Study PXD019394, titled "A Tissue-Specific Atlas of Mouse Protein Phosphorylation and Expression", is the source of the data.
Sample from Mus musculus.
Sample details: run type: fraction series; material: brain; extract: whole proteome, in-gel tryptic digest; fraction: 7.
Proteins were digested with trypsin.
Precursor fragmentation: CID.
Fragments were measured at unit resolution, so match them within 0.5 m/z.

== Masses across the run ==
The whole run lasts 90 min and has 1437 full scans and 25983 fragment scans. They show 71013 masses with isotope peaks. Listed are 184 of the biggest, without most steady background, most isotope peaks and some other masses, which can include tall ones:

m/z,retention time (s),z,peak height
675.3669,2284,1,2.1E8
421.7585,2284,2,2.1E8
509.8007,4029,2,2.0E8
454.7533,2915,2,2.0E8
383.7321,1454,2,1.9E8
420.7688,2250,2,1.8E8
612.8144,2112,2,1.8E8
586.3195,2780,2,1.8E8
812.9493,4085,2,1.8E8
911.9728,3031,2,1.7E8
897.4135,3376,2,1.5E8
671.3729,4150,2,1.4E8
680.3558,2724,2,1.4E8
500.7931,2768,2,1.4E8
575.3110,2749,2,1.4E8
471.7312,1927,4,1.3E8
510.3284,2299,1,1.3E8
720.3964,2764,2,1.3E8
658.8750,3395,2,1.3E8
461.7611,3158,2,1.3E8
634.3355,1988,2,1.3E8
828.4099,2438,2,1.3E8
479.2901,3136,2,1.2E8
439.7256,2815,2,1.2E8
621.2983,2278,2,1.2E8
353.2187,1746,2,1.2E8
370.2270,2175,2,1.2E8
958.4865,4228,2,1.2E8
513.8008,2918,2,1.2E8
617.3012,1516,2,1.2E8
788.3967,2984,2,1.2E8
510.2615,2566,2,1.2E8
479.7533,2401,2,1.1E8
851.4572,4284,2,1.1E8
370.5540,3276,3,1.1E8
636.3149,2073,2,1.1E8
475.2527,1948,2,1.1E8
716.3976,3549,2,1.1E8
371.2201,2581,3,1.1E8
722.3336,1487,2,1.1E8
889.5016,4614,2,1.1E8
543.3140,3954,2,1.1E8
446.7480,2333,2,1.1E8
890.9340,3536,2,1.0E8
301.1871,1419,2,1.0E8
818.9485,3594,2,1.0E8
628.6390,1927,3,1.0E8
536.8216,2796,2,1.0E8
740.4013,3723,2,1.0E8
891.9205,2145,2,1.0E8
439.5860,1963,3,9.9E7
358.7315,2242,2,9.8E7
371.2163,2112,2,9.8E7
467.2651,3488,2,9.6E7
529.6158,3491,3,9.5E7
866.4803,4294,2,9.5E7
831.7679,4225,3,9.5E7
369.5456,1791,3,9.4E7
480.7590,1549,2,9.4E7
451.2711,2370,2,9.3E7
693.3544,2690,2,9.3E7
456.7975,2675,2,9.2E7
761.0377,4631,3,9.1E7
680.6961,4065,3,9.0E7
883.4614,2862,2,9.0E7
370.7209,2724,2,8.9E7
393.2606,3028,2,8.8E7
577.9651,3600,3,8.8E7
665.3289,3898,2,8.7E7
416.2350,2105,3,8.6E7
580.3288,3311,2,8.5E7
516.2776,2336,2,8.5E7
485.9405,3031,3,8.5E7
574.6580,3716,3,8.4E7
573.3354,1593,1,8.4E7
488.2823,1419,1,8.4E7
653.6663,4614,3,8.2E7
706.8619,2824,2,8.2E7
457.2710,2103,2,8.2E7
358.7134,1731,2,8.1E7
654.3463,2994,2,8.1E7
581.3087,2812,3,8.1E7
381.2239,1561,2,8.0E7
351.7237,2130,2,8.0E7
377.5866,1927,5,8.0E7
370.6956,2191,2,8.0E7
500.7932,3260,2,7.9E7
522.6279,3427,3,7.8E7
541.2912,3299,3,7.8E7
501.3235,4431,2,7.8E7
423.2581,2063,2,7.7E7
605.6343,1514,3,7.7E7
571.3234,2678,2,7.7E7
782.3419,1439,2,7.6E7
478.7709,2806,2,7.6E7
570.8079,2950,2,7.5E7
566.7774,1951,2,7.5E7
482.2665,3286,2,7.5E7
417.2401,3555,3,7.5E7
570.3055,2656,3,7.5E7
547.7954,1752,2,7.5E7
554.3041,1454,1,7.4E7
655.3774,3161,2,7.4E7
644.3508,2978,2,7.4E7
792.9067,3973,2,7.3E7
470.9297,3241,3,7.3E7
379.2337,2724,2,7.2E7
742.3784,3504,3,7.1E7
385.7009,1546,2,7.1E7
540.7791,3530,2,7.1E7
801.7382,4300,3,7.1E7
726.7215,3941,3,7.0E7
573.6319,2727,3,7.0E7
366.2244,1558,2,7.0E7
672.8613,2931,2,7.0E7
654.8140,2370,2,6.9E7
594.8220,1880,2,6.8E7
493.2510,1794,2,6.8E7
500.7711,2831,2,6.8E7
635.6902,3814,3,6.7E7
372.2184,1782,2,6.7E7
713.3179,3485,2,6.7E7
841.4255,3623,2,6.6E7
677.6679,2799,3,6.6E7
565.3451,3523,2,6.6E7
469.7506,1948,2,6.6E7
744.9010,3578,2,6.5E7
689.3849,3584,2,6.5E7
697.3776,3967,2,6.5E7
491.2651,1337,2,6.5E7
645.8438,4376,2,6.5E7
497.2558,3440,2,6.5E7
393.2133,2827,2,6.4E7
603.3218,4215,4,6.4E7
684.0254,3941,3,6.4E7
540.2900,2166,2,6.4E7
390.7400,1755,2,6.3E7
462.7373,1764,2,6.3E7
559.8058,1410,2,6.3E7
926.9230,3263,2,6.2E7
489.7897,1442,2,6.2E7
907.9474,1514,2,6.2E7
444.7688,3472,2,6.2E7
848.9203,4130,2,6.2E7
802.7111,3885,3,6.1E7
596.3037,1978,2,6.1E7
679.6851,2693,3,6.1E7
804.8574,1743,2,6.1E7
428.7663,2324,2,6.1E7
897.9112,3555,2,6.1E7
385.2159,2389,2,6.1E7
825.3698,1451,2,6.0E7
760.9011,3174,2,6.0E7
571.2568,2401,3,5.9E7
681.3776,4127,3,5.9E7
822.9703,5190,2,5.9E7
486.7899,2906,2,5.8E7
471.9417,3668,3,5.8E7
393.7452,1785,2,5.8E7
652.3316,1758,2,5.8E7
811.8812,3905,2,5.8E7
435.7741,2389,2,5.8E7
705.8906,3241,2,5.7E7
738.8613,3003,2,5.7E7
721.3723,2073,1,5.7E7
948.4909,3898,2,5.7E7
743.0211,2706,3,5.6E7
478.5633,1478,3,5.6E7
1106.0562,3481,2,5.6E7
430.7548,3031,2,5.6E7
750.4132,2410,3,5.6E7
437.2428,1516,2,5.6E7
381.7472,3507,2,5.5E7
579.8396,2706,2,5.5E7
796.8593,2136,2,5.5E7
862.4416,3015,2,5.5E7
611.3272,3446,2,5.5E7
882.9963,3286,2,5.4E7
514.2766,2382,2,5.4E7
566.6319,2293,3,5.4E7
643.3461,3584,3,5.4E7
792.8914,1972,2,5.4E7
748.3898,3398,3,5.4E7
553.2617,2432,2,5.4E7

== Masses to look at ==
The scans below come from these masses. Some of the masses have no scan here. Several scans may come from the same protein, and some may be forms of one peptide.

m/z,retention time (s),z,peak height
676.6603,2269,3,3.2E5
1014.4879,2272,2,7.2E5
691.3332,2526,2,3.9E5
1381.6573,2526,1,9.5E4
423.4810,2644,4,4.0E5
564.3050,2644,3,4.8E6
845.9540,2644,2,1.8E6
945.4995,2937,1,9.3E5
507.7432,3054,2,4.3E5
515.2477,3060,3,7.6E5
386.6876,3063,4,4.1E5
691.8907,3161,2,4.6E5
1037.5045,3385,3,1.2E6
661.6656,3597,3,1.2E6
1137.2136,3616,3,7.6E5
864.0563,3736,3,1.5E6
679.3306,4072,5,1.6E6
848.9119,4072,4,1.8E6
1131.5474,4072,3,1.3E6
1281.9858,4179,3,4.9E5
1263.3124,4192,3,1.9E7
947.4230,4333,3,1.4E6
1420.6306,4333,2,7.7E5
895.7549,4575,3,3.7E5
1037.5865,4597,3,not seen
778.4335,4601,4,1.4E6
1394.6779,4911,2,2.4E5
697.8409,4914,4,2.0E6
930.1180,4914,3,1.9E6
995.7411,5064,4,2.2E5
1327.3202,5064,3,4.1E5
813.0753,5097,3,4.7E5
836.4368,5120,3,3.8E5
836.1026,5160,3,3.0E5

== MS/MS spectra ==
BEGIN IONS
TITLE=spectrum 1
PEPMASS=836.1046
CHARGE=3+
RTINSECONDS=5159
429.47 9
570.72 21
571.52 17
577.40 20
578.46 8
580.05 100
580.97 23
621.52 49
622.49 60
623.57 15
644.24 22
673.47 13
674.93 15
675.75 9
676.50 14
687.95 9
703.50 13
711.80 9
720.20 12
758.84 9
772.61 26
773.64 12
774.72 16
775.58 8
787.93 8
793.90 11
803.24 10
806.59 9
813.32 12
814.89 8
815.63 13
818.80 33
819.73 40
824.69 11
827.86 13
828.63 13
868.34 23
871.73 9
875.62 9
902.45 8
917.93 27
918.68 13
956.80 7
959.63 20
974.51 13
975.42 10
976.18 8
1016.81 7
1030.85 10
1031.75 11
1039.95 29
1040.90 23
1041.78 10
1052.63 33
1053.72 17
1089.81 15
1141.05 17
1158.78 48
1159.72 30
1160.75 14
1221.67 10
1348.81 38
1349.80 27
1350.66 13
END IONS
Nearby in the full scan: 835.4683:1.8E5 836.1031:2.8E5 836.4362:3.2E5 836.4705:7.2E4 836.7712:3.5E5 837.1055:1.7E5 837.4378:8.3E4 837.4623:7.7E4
Proposed sequence: DTLVMLVVDM[Oxidation]SKPWTALDSLQK - near certain
From: Cytoplasmic dynein 1 light intermediate chain 1 (Dync1li1, Q8R1Q8)
Marked peaks: b4 (429.47) | y10++ (580.05) | y11++ (644.24) | b6 (673.47) | b12++ (674.93) | y6 (703.50) | b7 (772.61) | b7 13C (773.64) | y7 (774.72) | y7 13C (775.58) | y14++ (818.80) | y15++ (868.34) | b8 (871.73) | y8 (875.62) | b16++ (902.45) | y16++ (917.93) | y17++ (974.51) | b18++ (1016.81) | y18++ (1039.95) | y10 (1158.78) | y10 13C (1159.72) | b12 (1348.81) | b12 13C (1349.80)

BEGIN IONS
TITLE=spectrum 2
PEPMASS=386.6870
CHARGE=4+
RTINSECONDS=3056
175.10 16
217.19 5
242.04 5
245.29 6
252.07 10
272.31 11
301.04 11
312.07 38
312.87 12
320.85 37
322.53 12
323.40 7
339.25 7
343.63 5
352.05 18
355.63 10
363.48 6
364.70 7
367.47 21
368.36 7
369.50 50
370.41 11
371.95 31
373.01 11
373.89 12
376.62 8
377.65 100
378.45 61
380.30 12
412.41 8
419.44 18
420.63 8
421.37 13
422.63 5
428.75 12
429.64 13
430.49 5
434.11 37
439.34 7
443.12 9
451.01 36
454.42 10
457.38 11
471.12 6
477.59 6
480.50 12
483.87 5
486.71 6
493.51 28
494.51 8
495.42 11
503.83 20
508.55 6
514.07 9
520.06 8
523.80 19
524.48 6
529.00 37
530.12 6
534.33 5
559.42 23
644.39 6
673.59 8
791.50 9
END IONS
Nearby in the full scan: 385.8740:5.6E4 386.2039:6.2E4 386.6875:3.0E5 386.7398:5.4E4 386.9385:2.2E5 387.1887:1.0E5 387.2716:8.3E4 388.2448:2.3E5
Proposed sequence: DEHFDFIQSHIR - very likely
From: Cytoplasmic dynein 1 light intermediate chain 1 (Dync1li1, Q8R1Q8)
Marked peaks: y1 (175.10) | a2 (217.19) | y6+++ (252.07) | y7+++ (301.04) | y5++ (320.85) | b5++ (322.53) | y6++ (377.65) | y10+++ (434.11) | y7++ (451.01) | b11+++ (457.38) | b4 (529.00) | b4 13C (530.12) | b5 (644.39) | b6 (791.50)

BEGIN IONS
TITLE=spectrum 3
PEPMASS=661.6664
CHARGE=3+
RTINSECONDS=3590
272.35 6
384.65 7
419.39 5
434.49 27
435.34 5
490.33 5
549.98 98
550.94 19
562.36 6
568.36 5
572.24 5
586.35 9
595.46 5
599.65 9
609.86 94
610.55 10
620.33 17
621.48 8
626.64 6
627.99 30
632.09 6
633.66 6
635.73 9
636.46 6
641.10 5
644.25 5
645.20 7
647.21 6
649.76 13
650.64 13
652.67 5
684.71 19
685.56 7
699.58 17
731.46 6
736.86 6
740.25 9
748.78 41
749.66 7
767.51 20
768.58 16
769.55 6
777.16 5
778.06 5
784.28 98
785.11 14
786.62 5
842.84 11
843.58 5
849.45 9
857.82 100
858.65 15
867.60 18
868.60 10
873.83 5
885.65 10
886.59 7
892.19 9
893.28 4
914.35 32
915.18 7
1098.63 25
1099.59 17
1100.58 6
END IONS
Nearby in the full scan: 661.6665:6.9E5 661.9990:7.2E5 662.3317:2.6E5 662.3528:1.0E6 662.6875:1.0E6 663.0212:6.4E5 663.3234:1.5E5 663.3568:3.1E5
Proposed sequence: unknown

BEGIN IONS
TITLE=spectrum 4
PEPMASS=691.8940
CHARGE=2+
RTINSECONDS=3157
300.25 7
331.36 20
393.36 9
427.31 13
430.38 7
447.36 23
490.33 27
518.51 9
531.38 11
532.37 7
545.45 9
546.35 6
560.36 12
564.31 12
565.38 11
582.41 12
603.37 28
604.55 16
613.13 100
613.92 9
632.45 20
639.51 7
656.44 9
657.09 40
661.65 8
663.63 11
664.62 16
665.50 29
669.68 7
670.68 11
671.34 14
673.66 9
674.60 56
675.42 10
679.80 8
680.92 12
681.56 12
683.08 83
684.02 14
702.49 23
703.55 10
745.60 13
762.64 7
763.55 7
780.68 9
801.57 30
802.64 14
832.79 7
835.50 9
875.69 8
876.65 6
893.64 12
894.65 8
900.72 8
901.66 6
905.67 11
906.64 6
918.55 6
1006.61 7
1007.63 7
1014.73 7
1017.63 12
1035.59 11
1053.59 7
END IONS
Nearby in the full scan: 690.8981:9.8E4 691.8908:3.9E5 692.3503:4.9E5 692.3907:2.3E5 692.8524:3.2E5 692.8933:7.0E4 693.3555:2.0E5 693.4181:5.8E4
Proposed sequence: GTPLNVVVLNNSR - near certain
From: Fucose-1-phosphate guanylyltransferase (Fpgt, G5E8F4)
Marked peaks: y4 (490.33) | b6-H2O or y10++ (564.31) | b6 (582.41) | y5 (603.37) | y11++ (613.13) | y12++ (663.63) | b7 (681.56) | prec-H2O++ (683.08) | y6 (702.49) | y6 13C (703.55) | b8-H2O (762.64) | b8 (780.68) | y7 (801.57) | y7 13C (802.64) | b9-H2O (875.69) | b9 (893.64) | b9 13C (894.65) | y8 (900.72) | b10 (1007.63) | y9 (1014.73)

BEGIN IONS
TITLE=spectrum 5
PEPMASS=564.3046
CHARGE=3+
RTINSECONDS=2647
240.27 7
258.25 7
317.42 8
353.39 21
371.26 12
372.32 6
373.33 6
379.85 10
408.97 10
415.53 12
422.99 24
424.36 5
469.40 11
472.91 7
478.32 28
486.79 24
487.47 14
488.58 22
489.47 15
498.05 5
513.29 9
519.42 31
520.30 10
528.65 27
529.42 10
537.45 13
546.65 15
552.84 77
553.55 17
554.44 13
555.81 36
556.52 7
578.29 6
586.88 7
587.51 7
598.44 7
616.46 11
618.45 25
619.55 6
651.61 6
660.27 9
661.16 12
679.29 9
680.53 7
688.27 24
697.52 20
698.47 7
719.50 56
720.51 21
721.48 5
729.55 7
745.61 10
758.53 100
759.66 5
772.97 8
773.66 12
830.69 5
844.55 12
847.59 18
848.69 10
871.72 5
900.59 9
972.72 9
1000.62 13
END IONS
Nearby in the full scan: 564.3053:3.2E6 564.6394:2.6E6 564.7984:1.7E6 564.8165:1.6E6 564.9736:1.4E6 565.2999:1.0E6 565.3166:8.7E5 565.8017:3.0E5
Proposed sequence: KKDPEVFQTVSDGLK - near certain
From: EH domain-containing protein 3 (Ehd3, Q9QXY6)
Marked peaks: b2-NH3 (240.27) | y3 (317.42) | b7++ (422.99) | y8++ (424.36) | b4 (469.40) | b8++ (486.79) | y9++ (498.05) | y5 (519.42) | y5 13C (520.30) | b9++ (537.45) | b10++ (586.88) | b5 (598.44) | y6 (618.45) | y6 13C (619.55) | y12-H2O++ (651.61) | b12++ (688.27) | b6 (697.52) | b6 13C (698.47) | y7 (719.50) | y7 13C (720.51) | b7 (844.55) | y8 (847.59) | y8 13C (848.69) | b8 (972.72)

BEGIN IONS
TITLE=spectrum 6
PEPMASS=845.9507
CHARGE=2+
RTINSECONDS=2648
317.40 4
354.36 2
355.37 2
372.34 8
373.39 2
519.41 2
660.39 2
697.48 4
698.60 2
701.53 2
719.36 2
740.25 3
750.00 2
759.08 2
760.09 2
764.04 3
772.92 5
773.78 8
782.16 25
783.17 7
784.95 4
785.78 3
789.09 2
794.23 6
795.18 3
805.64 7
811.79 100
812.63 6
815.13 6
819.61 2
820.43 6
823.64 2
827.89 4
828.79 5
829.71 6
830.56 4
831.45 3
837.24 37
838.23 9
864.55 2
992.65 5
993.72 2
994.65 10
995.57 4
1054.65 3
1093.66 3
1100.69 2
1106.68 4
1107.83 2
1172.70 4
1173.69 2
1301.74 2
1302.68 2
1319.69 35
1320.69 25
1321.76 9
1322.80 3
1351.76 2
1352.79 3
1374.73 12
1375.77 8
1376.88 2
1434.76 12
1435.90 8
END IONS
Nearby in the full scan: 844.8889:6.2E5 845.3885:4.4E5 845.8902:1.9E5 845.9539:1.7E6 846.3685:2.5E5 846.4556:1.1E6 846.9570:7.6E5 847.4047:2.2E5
Same neutral mass as scan 5, at another charge and at about the same time. Recurring here: that scan's b6, y3 and y5.
Proposed sequence: KKDPEVFQTVSDGLK - near certain
From: EH domain-containing protein 3 (Ehd3, Q9QXY6)
Marked peaks: y3 (317.40) | b3-H2O (354.36) | b3 (372.34) | b3 13C (373.39) | y5 (519.41) | y12++ (660.39) | b6 (697.48) | b6 13C (698.60) | y7-H2O (701.53) | y14++ (782.16) | prec-H2O++ (837.24) | y9 (994.65) | y9 13C (995.57) | y10 (1093.66) | b10 (1172.70) | b10 13C (1173.69) | y12-H2O (1301.74) | y12-NH3 (1302.68) | y12 (1319.69) | y12 13C (1320.69) | b12 (1374.73) | b12 13C (1375.77) | y13 (1434.76) | y13 13C (1435.90)

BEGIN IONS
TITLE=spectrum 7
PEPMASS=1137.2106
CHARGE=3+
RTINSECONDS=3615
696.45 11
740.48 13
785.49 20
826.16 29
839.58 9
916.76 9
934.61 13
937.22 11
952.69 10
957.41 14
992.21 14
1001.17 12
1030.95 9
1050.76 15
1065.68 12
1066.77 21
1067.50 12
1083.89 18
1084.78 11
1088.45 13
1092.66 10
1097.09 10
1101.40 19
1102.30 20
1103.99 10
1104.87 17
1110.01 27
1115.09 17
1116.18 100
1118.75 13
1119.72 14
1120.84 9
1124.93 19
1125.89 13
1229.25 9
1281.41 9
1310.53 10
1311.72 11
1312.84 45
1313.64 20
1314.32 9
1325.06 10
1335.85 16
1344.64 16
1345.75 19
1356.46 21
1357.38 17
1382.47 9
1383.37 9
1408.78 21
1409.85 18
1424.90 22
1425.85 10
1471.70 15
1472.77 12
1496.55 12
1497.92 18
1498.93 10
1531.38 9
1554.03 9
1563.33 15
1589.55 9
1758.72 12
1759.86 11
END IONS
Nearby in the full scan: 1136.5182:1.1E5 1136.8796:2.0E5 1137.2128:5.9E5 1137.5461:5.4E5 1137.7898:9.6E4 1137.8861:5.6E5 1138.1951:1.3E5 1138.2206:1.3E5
Proposed sequence: FHEFHSPALEDADFDN[Deamidated]KPM[Oxidation]VLLVGQYSTGK - likely or FHEFHSPALEDADFDNKPM[Oxidation]VLLVGQYSTGK via the M+1 peak - long shot
From: EH domain-containing protein 3 (Ehd3, Q9QXY6) (or a close relative)
Marked peaks (best match): y7 (740.48) | b6 (785.49) | y8 (839.58) | y9-H2O (934.61) | y9 (952.69) | y19++ (1050.76) | y10 (1065.68) | b9 (1066.77) | y22++ (1229.25) | b11 (1310.53) | y12 (1311.72) | y24++ (1312.84) | b23++ (1335.85) | y13 (1408.78) | y13 13C (1409.85) | y28++ (1563.33) | b15 (1758.72) | b15 13C (1759.86)

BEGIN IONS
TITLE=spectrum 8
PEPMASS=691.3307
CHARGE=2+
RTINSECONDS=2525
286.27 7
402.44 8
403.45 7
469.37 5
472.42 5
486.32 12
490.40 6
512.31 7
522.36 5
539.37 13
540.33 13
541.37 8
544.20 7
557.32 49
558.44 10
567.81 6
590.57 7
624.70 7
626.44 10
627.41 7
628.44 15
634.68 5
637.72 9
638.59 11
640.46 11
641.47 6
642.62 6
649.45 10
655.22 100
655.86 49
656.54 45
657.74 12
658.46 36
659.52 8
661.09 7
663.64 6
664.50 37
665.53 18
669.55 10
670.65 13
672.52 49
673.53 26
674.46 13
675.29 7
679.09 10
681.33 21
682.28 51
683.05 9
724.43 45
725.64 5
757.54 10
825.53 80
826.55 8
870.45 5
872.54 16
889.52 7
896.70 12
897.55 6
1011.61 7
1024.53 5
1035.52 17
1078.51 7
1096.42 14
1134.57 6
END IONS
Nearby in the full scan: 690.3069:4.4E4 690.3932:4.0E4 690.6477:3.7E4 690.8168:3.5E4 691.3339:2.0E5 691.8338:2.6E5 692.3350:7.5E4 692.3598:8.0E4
Proposed sequence: ASQAQATPDPEPGL - near certain
From: Golgi reassembly-stacking protein 1 (Gorasp1, Q91X51)
Marked peaks: y3 (286.27) | b5-NH3 (469.37) | b5 (486.32) | y5 (512.31) | b6-H2O (539.37) | b6-NH3 (540.33) | b6 (557.32) | b6 13C (558.44) | b7-H2O (640.46) | b7 (658.46) | b7 13C (659.52) | prec-H2O++ (682.28) | y7 (724.43) | y8 (825.53) | y8 13C (826.55) | b9 (870.45) | y9 (896.70) | y9 13C (897.55) | y10 (1024.53) | b11 (1096.42)

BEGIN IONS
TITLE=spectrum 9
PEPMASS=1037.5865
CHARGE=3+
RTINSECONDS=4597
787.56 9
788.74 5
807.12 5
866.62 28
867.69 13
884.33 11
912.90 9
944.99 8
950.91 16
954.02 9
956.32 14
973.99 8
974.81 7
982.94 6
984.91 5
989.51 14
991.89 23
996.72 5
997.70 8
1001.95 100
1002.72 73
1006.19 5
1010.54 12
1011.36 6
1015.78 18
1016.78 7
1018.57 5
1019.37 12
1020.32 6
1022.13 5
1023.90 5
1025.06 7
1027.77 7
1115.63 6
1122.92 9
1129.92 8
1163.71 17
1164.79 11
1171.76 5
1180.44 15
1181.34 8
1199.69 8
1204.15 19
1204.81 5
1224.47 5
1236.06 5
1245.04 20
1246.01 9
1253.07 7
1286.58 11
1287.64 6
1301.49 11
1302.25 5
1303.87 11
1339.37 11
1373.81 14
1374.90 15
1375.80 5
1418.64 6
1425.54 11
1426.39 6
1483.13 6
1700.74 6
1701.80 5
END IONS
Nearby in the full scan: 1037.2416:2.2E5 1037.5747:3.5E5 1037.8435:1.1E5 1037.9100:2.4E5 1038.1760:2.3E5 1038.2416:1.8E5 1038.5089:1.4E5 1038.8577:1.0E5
Proposed sequence: IFTFLETYLASGHQKPLPTVPGGLGPIQK via the M+1 peak - likely or IFTFLETYLASGHQ[Deamidated]KPLPTVPGGLGPIQK - long shot
From: T-complex protein 11-like protein 1 (Tcp11l1, Q8BTG3)
Marked peaks (best match): y9 (866.62) | y9 13C (867.69) | y17++ (884.33) | y18++ (912.90) | y27+++ (950.91) | y19++ (956.32) | b17++ (973.99) | y20++ (991.89) | b8 (1015.78) | b8 13C (1016.78) | b20++ (1122.92) | y22++ (1129.92) | y12 (1163.71) | y12 13C (1164.79) | y23++ (1180.44) | y24++ (1245.04) | b11 (1286.58) | b11 13C (1287.64) | y25++ (1301.49) | y14 (1373.81) | y26++ (1374.90) | y27++ (1425.54)

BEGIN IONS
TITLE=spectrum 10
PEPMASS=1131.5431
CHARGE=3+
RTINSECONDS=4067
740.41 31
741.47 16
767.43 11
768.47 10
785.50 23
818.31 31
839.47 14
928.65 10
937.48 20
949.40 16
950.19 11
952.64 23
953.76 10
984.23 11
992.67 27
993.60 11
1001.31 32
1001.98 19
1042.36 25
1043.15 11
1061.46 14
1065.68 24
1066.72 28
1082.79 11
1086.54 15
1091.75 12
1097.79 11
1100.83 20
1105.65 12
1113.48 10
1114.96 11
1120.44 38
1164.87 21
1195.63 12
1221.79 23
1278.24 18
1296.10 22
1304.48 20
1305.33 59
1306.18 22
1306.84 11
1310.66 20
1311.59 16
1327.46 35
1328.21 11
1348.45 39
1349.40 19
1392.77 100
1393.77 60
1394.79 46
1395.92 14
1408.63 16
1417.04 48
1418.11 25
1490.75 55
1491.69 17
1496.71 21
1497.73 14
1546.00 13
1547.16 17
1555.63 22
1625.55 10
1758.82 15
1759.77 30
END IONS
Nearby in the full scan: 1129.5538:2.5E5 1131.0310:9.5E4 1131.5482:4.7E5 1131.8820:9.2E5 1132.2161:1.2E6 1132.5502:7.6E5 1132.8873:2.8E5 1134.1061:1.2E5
Proposed sequence: FHEFHSPALEDADFDNKPMVLLVGQYSTGK - near certain
From: EH domain-containing protein 3 (Ehd3, Q9QXY6) (or a close relative)
Marked peaks: y7 (740.41) | y7 13C (741.47) | b6-H2O (767.43) | b6 (785.50) | y15++ (818.31) | y8 (839.47) | y17++ (949.40) | y9 (952.64) | y9 13C (953.76) | b17++ (1001.31) | y19++ (1042.36) | y10 (1065.68) | b9 (1066.72) | y11 or b20++ (1164.87) | b10 (1195.63) | b11 (1310.66) | b11 13C (1311.59) | b23++ (1327.46) | y25++ (1348.45) | y13 (1392.77) | y13 13C (1393.77) | y26++ (1417.04) | b13 (1496.71) | b13 13C (1497.73) | b15 (1758.82)

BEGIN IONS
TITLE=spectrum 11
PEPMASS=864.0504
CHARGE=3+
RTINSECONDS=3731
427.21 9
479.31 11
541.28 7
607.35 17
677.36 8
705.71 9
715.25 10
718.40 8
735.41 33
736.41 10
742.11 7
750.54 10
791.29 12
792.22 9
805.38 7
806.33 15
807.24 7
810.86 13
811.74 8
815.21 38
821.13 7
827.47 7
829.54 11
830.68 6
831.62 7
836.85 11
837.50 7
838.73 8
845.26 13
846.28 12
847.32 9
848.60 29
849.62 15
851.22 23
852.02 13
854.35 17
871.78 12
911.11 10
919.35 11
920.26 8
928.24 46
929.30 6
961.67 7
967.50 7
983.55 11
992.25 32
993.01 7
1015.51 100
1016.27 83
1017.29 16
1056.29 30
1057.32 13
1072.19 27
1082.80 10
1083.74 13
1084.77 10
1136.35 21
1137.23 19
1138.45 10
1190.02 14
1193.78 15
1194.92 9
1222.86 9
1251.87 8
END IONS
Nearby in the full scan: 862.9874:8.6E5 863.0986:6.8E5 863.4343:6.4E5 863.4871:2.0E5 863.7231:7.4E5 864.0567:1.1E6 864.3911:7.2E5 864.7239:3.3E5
Proposed sequence: N[Deamidated]ASNPLAHYDDTAEEILQQC[Carbamidomethyl]DGK - toss-up or NASN[Deamidated]PLAHYDDTAEEILQQC[Carbamidomethyl]DGK - long shot
From: Cystathionine beta-synthase (Cbs, Q91WT9)
Marked peaks (best match): y4 (479.31) | y5 (607.35) | b13-H2O++ (677.36) | y6-NH3 (718.40) | y6 (735.41) | y6 13C (736.41) | b14-H2O++ (742.11) | b8 or b15-H2O++ (806.33) | b15++ (815.21) | y7 (848.60) | y7 13C (849.62) | b17++ (928.24) | b18-H2O++ (983.55) | b18++ (992.25) | b19++ (1056.29) | b22++ (1222.86)

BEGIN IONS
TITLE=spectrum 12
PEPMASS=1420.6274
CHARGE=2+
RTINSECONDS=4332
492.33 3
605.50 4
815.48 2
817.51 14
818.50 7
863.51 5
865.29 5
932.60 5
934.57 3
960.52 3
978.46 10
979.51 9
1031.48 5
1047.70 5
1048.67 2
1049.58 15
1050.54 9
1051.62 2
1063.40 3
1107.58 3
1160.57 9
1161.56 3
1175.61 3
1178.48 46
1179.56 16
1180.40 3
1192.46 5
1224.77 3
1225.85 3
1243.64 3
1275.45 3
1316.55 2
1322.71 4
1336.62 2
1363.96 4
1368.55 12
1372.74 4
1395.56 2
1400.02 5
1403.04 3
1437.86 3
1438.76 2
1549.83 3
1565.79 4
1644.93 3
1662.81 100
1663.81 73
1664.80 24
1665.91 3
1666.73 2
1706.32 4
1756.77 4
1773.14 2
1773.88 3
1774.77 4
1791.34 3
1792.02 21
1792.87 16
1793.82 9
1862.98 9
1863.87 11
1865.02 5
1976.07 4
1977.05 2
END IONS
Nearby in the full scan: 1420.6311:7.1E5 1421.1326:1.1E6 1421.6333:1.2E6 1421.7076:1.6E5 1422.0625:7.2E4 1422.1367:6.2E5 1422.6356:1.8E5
Proposed sequence: DAAAEYDELAEPQDFQDDPDIVAFR - near certain
From: Dynactin subunit 4 (Dctn4, Q8CBY8)
Marked peaks: y4 (492.33) | y5 (605.50) | y7 (817.51) | y7 13C (818.50) | b8 (865.29) | y8 (932.60) | b9-H2O (960.52) | b9 (978.46) | b10-H2O (1031.48) | y9 (1047.70) | y9 13C (1048.67) | b10 (1049.58) | b10 13C (1050.54) | b11-H2O (1160.57) | y10 (1175.61) | b11 (1178.48) | b11 13C (1179.56) | y11 (1322.71) | y12 (1437.86) | y12 13C (1438.76) | y13 (1565.79) | y14-H2O (1644.93) | y14 (1662.81) | y14 13C (1663.81) | y15-H2O (1773.88) | y15 (1792.02) | y15 13C (1792.87) | y16 (1862.98) | y16 13C (1863.87) | y17 (1976.07) | y17 13C (1977.05)

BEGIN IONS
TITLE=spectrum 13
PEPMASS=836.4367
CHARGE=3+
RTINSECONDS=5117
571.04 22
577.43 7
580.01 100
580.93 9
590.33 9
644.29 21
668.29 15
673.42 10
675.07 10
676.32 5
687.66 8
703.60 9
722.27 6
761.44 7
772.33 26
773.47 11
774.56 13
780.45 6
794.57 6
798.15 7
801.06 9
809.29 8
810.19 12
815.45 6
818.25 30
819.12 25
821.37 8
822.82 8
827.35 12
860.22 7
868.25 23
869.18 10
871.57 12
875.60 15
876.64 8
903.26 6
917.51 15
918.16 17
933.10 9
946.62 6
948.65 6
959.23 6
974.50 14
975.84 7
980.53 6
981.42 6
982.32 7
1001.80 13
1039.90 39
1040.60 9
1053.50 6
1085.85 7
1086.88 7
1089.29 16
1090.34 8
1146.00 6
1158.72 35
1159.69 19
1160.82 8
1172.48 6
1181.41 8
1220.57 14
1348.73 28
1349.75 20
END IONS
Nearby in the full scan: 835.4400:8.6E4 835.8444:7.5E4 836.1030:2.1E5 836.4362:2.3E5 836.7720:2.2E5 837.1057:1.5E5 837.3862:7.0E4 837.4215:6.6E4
Proposed sequence: DTLVMLVVDM[Oxidation]SKPWTALDSLQK via the M+1 peak - near certain
From: Cytoplasmic dynein 1 light intermediate chain 1 (Dync1li1, Q8R1Q8)
Marked peaks: y10++ (580.01) | y5 (590.33) | b6 (673.42) | b12++ (675.07) | y6 (703.60) | b7 (772.33) | b7 13C (773.47) | y7 (774.56) | y15++ (868.25) | b8 (871.57) | y8 (875.60) | y8 13C (876.64) | y16++ (917.51) | b17++ (959.23) | y17++ (974.50) | y18++ (1039.90) | y19++ (1089.29) | y20++ (1146.00) | y10 (1158.72) | y10 13C (1159.69) | b11 (1220.57) | b12 (1348.73) | b12 13C (1349.75)

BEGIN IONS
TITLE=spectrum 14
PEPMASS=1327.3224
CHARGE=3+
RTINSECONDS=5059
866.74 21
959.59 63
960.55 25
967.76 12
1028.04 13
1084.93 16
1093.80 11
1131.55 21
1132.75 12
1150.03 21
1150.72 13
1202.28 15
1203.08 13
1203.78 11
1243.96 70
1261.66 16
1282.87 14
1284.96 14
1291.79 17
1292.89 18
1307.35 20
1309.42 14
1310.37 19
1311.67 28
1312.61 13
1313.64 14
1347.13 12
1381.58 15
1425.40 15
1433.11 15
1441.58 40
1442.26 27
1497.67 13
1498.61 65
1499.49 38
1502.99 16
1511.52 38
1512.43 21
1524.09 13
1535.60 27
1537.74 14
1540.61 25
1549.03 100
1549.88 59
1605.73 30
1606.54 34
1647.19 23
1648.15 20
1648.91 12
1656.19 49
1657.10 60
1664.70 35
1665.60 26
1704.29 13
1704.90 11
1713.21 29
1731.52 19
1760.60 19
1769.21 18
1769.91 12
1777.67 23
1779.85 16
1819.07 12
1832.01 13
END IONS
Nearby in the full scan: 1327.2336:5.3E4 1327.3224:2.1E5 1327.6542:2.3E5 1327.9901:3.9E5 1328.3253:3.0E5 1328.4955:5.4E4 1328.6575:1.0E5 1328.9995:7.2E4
Proposed sequence: ESQVLLTLTNPVENLTHVTLLEC[Carbamidomethyl]DEGDPDNINSTAK - very likely
From: Dynactin subunit 4 (Dctn4, Q8CBY8)
Marked peaks: y9 (959.59) | y9 13C (960.55) | y11 (1131.55) | y11 13C (1132.75) | b25++ (1425.40) | y26++ (1441.58) | y27++ (1498.61) | b27++ (1511.52) | y14 (1535.60) | y28++ (1549.03) | y29++ (1605.73) | y30++ (1656.19) | y15 (1664.70) | y15 13C (1665.60) | y32++ (1769.21) | y16 (1777.67)

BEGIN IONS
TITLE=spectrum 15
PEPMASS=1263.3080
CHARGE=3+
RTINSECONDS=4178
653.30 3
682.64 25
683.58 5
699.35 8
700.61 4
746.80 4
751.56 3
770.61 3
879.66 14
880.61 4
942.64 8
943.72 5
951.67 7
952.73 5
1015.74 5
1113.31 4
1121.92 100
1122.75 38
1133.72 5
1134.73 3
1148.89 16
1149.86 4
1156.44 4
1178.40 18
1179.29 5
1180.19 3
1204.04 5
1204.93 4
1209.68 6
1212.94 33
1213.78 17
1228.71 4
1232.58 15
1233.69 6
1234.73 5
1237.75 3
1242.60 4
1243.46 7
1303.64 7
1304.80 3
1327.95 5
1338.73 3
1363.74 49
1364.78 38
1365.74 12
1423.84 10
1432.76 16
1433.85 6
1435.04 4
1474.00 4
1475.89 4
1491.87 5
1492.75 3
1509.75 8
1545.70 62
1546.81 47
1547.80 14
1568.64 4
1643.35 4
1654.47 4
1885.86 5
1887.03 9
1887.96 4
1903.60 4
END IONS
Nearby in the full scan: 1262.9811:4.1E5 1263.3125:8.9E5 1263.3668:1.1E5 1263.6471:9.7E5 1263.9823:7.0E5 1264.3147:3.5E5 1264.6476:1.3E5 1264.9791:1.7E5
Proposed sequence: HSEEGLGPVQVVAEIPDQPEALQ[Deamidated]PGPGITAAPVDSGPK - toss-up or HSEEGLGPVQVVAEIPDQ[Deamidated]PEALQPGPGITAAPVDSGPK - long shot or HSEEGLGPVQ[Deamidated]VVAEIPDQPEALQPGPGITAAPVDSGPK - long shot
From: Proline-rich transmembrane protein 2 (Prrt2, E9PUL5)
Marked peaks (best match): b6 (653.30) | y15++ (682.64) | y7 (699.35) | b17++ (879.66) | y23++ (1121.92) | b22++ (1148.89) | y24++ (1178.40) | b23-H2O++ (1204.04) | y13 (1209.68) | b23++ (1212.94) | b12 (1232.58) | b12 13C (1233.69) | b13 (1303.64) | b13 13C (1304.80) | b26++ (1338.73) | y15 (1363.74) | y15 13C (1364.78) | b28++ (1423.84) | b14 or y29-H2O++ (1432.76) | b30++ (1509.75) | b15 or b31++ (1545.70) | b33++ (1643.35) | b18 (1885.86)

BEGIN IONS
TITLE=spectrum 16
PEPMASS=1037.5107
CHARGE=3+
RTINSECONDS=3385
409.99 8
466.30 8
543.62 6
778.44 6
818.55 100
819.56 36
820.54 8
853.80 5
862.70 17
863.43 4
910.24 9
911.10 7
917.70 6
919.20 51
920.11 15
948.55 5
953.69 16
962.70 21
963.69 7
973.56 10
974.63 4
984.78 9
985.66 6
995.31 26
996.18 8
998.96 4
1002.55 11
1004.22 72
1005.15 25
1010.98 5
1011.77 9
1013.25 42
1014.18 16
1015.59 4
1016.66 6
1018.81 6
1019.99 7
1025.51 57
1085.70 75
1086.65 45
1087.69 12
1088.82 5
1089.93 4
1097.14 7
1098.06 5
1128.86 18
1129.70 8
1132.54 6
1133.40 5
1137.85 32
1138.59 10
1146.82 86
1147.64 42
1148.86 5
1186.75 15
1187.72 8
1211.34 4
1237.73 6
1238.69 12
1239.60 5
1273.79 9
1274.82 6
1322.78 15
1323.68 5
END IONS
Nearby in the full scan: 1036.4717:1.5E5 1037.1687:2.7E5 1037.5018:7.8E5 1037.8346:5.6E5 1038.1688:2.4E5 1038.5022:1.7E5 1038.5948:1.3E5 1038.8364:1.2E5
Proposed sequence: DRDFEDPYSGGPSASAALSTPAVPGPTPPPR via the M+1 peak - very likely
From: Src homology 2 domain containing F (Shf, A2AQ87)
Marked peaks: y8++ (409.99) | y4 (466.30) | y11++ (543.62) | b6 (778.44) | y8 (818.55) | y8 13C (819.56) | b17++ (862.70) | b18-H2O++ (910.24) | y9 (917.70) | b18++ (919.20) | b19-H2O++ (953.69) | b19++ (962.70) | b20-H2O++ (1004.22) | b20++ (1013.25) | y11 (1085.70) | y11 13C (1086.65) | b22++ (1097.14) | b23-H2O++ (1137.85) | b23++ (1146.82) | y12 (1186.75) | y12 13C (1187.72) | y13 (1273.79) | y13 13C (1274.82) | b27++ (1322.78)

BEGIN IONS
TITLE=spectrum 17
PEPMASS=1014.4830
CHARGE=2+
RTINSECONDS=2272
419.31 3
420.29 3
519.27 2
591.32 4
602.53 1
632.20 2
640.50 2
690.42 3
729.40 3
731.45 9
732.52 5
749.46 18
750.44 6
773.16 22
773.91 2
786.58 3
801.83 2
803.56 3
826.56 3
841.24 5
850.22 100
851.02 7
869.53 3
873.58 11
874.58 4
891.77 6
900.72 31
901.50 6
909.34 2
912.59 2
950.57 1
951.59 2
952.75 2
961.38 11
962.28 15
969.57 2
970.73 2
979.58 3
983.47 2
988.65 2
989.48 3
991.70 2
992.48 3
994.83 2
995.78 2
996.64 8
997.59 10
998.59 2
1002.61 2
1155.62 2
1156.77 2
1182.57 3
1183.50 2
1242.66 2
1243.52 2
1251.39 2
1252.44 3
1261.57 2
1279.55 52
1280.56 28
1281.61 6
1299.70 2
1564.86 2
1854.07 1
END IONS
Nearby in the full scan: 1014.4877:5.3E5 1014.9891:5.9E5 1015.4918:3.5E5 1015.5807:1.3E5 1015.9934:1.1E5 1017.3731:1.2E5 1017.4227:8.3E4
Proposed sequence: VETPGPPAPPPDSGPPASSDR - near certain
From: Src homology 2 domain containing F (Shf, A2AQ87)
Marked peaks: y7 (729.40) | b8-H2O (731.45) | b8-H2O 13C (732.52) | b8 (749.46) | b8 13C (750.44) | y16++ (773.16) | y8 (786.58) | y18++ (850.22) | y9 (873.58) | y9 13C (874.58) | y19++ (900.72) | b12 (1155.62) | b12 13C (1156.77) | y12 (1182.57) | y12 13C (1183.50) | b13 (1242.66) | b13 13C (1243.52) | y13-H2O (1261.57) | y13 (1279.55) | y13 13C (1280.56) | b14 (1299.70) | b17 (1564.86)

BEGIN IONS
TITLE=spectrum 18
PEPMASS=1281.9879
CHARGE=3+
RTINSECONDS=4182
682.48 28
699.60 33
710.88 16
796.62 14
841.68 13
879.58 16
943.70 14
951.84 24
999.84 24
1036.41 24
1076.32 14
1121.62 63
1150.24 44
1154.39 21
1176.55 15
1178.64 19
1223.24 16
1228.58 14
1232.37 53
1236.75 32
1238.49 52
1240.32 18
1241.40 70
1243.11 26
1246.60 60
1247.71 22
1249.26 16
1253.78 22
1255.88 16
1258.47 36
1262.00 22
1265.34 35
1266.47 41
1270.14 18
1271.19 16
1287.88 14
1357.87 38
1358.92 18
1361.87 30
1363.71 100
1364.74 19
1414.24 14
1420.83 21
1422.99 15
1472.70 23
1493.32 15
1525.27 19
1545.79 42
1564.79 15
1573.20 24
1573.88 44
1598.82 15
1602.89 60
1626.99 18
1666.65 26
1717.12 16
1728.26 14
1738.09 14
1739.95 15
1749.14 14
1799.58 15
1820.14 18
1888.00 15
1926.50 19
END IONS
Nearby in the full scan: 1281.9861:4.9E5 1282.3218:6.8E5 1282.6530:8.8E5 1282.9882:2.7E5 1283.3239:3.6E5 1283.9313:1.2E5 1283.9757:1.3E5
Proposed sequence: unknown

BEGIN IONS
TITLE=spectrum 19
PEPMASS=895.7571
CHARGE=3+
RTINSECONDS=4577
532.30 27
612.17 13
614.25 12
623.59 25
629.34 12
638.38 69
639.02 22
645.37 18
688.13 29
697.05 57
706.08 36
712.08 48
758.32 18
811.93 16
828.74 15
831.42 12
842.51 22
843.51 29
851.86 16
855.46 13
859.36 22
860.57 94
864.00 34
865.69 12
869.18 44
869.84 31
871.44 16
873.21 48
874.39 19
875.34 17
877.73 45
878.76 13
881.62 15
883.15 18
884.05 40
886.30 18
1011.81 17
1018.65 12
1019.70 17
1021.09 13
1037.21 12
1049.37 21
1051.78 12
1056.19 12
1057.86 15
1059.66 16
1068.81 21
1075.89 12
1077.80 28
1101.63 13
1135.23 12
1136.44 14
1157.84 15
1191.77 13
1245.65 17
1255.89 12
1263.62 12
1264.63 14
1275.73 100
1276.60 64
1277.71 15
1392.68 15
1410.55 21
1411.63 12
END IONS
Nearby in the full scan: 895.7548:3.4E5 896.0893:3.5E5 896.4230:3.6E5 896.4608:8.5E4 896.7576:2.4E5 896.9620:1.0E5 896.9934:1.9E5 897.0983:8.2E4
Proposed sequence: AYHLQEEFGSTFPSDSMLLDLER - near certain
From: Mitoguardin 2 (Miga2, Q8BK03)
Marked peaks: y4 (532.30) | y11++ (638.38) | y5 (645.37) | b12-H2O++ (697.05) | b12++ (706.08) | y12++ (712.08) | y6 (758.32) | b15++ (855.46) | b7 (871.44) | b8 (1018.65) | b18++ (1021.09) | y18++ (1037.21) | b19++ (1077.80) | b20++ (1135.23) | y20++ (1157.84) | b21++ (1191.77) | b11 (1263.62) | y11 (1275.73) | y11 13C (1276.60) | b12 (1410.55) | b12 13C (1411.63)

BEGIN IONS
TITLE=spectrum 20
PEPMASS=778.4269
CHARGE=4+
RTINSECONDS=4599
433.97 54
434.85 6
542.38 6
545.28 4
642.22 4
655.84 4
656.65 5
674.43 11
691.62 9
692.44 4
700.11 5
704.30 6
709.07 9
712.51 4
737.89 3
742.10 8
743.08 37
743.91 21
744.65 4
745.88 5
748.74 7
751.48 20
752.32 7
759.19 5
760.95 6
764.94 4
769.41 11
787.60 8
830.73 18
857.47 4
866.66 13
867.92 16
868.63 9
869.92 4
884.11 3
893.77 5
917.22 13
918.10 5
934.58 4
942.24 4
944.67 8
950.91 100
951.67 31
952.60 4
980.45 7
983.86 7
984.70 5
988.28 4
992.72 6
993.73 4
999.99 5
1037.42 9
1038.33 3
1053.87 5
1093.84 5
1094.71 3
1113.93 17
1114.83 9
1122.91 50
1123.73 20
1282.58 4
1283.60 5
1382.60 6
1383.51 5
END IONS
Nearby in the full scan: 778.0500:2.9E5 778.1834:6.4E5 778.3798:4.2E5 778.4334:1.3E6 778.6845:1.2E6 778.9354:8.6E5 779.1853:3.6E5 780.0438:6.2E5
Proposed sequence: IFTFLETYLASGHQKPLPTVPGGLGPIQK via the M+1 peak - toss-up or IFTFLETYLASGHQ[Deamidated]KPLPTVPGGLGPIQK - long shot
From: T-complex protein 11-like protein 1 (Tcp11l1, Q8BTG3), if the peptide is right
Marked peaks (best match): y9++ (433.97) | y5 (542.38) | y7 (712.51) | b6 or y15++ (751.48) | y8 (769.41) | y9 (866.66) | y25+++ (867.92) | y17++ (884.11) | y27-H2O+++ (944.67) | y27+++ (950.91) | b20-H2O++ (1113.93) | b20++ (1122.91)

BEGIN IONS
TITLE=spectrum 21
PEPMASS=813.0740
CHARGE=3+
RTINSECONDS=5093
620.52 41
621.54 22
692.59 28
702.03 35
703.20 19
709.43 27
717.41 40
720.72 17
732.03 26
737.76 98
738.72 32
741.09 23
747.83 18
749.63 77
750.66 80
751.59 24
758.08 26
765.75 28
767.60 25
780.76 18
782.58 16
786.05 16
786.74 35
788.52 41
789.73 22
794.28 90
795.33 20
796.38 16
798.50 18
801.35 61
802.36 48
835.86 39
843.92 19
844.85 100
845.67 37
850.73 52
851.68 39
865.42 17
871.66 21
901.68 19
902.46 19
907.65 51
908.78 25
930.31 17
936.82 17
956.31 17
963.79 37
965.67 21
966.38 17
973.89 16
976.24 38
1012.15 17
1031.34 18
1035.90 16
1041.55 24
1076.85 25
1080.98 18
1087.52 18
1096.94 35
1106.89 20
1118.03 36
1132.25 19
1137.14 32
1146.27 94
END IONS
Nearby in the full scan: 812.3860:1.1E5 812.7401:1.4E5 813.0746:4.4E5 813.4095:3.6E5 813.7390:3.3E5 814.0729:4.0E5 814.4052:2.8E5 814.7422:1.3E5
Proposed sequence: YLQTIMDAN[Deamidated]AQSHKLTIFDAR - toss-up or YLQTIMDANAQ[Deamidated]SHKLTIFDAR - long shot
From: Phosphatidylinositol-3-phosphate phosphatase MTMR1 (Mtmr1, Q9Z2C4)
Marked peaks (best match): b6 (750.66) | y7 (835.86) | y15++ (844.85) | y8 (963.79) | b17++ (965.67) | b19++ (1096.94) | b20++ (1132.25)

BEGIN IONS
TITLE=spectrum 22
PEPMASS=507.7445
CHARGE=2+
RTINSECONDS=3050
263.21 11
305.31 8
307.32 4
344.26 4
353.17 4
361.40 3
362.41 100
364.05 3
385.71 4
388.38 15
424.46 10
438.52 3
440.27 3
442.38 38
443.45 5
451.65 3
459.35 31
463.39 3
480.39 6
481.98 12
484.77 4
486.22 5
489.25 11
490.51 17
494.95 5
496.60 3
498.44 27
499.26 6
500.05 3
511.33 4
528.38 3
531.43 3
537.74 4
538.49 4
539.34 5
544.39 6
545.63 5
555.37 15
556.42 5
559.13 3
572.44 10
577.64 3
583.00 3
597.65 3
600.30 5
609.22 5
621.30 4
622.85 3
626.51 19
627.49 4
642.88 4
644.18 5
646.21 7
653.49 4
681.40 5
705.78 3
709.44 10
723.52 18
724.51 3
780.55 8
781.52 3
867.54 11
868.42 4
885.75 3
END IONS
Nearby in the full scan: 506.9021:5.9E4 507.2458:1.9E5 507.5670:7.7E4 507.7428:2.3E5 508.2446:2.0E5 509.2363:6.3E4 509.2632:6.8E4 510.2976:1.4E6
Proposed sequence: GTDANPAPGSK - very likely
From: Extracellular matrix protein 1 (Ecm1, Q61508)
Marked peaks: y8-H2O++ (362.41) | y4 (388.38) | b5-NH3 or y5-NH3 (442.38) | y5 (459.35) | y7-NH3 (653.49) | y8-H2O (723.52)

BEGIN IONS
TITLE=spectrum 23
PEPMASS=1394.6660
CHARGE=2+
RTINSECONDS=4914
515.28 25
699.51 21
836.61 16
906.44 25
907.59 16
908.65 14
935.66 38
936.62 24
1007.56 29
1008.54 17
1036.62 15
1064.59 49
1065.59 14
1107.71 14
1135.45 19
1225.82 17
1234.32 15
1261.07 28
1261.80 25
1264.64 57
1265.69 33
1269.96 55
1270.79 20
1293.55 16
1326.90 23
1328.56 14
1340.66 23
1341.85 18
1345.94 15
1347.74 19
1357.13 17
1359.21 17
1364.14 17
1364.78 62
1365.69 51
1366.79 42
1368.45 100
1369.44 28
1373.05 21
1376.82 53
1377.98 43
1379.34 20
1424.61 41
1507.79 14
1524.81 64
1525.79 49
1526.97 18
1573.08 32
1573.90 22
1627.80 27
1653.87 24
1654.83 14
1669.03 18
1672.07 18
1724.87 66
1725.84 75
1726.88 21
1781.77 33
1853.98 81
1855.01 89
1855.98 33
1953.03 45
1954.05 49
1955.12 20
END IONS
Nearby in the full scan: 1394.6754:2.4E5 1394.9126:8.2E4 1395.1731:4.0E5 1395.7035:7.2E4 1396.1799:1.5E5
Proposed sequence: HLAEFTHVEAEC[Carbamidomethyl]PFLTFEDLLNR - very likely
From: Asparagine--tRNA ligase, cytoplasmic (Nars1, Q8BP47)
Marked peaks: y4 (515.28) | b6 (699.51) | b7 (836.61) | y7 (906.44) | y7 13C (907.59) | b8 (935.66) | b8 13C (936.62) | y8 (1007.56) | y8 13C (1008.54) | a9 (1036.62) | b9 (1064.59) | b9 13C (1065.59) | b10 (1135.45) | y20++ (1234.32) | b11 (1264.64) | b11 13C (1265.69) | y21++ (1269.96) | y11-NH3 (1347.74) | y11 (1364.78) | y11 13C (1365.69) | b12 (1424.61) | y12-NH3 (1507.79) | y12 (1524.81) | y12 13C (1525.79) | y13 (1653.87) | y13 13C (1654.83) | y14 (1724.87) | y14 13C (1725.84) | b15 (1781.77) | y15 (1853.98) | y15 13C (1855.01) | y16 (1953.03) | y16 13C (1954.05)

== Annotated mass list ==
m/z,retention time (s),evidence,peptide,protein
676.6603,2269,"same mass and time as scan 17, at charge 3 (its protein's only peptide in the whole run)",VETPGPPAPPPDSGPPASSDR,Shf (rests on one peptide)
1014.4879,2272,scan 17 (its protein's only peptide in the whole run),VETPGPPAPPPDSGPPASSDR,Shf (rests on one peptide)
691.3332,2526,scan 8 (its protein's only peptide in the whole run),ASQAQATPDPEPGL,Gorasp1 (rests on one peptide)
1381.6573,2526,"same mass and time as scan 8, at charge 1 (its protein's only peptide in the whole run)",ASQAQATPDPEPGL,Gorasp1 (rests on one peptide)
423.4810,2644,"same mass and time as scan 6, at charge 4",KKDPEVFQTVSDGLK,Ehd3
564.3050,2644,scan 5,KKDPEVFQTVSDGLK,Ehd3
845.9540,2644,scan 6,KKDPEVFQTVSDGLK,Ehd3
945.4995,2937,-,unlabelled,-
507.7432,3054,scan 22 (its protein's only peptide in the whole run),GTDANPAPGSK,Ecm1 (rests on one peptide)
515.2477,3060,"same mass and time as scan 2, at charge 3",DEHFDFIQSHIR,Dync1li1
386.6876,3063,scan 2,DEHFDFIQSHIR,Dync1li1
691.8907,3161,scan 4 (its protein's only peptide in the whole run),GTPLNVVVLNNSR,Fpgt (rests on one peptide)
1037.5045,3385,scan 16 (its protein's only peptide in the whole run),DRDFEDPYSGGPSASAALSTPAVPGPTPPPR via the M+1 peak,Shf (rests on one peptide)
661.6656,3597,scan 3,unlabelled,-
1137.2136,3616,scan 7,FHEFHSPALEDADFDN[Deamidated]KPM[Oxidation]VLLVGQYSTGK (uncertain),Ehd3 (or a close relative)
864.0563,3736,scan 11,N[Deamidated]ASNPLAHYDDTAEEILQQC[Carbamidomethyl]DGK (site uncertain),Cbs
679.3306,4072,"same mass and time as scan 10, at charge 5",FHEFHSPALEDADFDNKPMVLLVGQYSTGK,Ehd3 (or a close relative)
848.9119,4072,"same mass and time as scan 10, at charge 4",FHEFHSPALEDADFDNKPMVLLVGQYSTGK,Ehd3 (or a close relative)
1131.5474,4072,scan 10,FHEFHSPALEDADFDNKPMVLLVGQYSTGK,Ehd3 (or a close relative)
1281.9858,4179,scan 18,unlabelled,-
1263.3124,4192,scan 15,HSEEGLGPVQVVAEIPDQPEALQ[Deamidated]PGPGITAAPVDSGPK (site uncertain),Prrt2
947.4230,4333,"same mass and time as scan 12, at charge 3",DAAAEYDELAEPQDFQDDPDIVAFR,Dctn4
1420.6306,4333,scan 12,DAAAEYDELAEPQDFQDDPDIVAFR,Dctn4
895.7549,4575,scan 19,AYHLQEEFGSTFPSDSMLLDLER,Miga2
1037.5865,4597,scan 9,IFTFLETYLASGHQKPLPTVPGGLGPIQK via the M+1 peak (uncertain),Tcp11l1
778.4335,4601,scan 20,IFTFLETYLASGHQKPLPTVPGGLGPIQK via the M+1 peak (only a guess),"Tcp11l1, if the peptide is right"
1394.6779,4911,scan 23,HLAEFTHVEAEC[Carbamidomethyl]PFLTFEDLLNR,Nars1
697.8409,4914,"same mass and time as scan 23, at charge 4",HLAEFTHVEAEC[Carbamidomethyl]PFLTFEDLLNR,Nars1
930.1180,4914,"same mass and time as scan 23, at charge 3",HLAEFTHVEAEC[Carbamidomethyl]PFLTFEDLLNR,Nars1
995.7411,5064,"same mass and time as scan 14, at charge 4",ESQVLLTLTNPVENLTHVTLLEC[Carbamidomethyl]DEGDPDNINSTAK,Dctn4
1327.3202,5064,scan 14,ESQVLLTLTNPVENLTHVTLLEC[Carbamidomethyl]DEGDPDNINSTAK,Dctn4
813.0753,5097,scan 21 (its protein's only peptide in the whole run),YLQTIMDAN[Deamidated]AQSHKLTIFDAR (site uncertain),Mtmr1 (rests on one peptide)
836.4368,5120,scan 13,DTLVMLVVDM[Oxidation]SKPWTALDSLQK via the M+1 peak,Dync1li1
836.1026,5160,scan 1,DTLVMLVVDM[Oxidation]SKPWTALDSLQK,Dync1li1

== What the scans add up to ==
- Scans 1, 2 and 13: 2 peptides of Cytoplasmic dynein 1 light intermediate chain 1 (Dync1li1, Q8R1Q8). These scans cover residues 143-164 and 261-272 of its 523 residues.
- Scans 5, 6, 7 and 10: 2 peptides of EH domain-containing protein 3 (Ehd3, Q9QXY6). These scans cover residues 12-26 and 42-71 of its 535 residues. 1 of the peptides could also come from a close relative.
- Scans 12 and 14: 2 peptides of Dynactin subunit 4 (Dctn4, Q8CBY8). These scans cover residues 329-364 and 378-402 of its 467 residues.
- Scans 16 and 17: 2 peptides of Src homology 2 domain containing F (Shf, A2AQ87). These scans cover residues 111-141 and 152-172 of its 446 residues.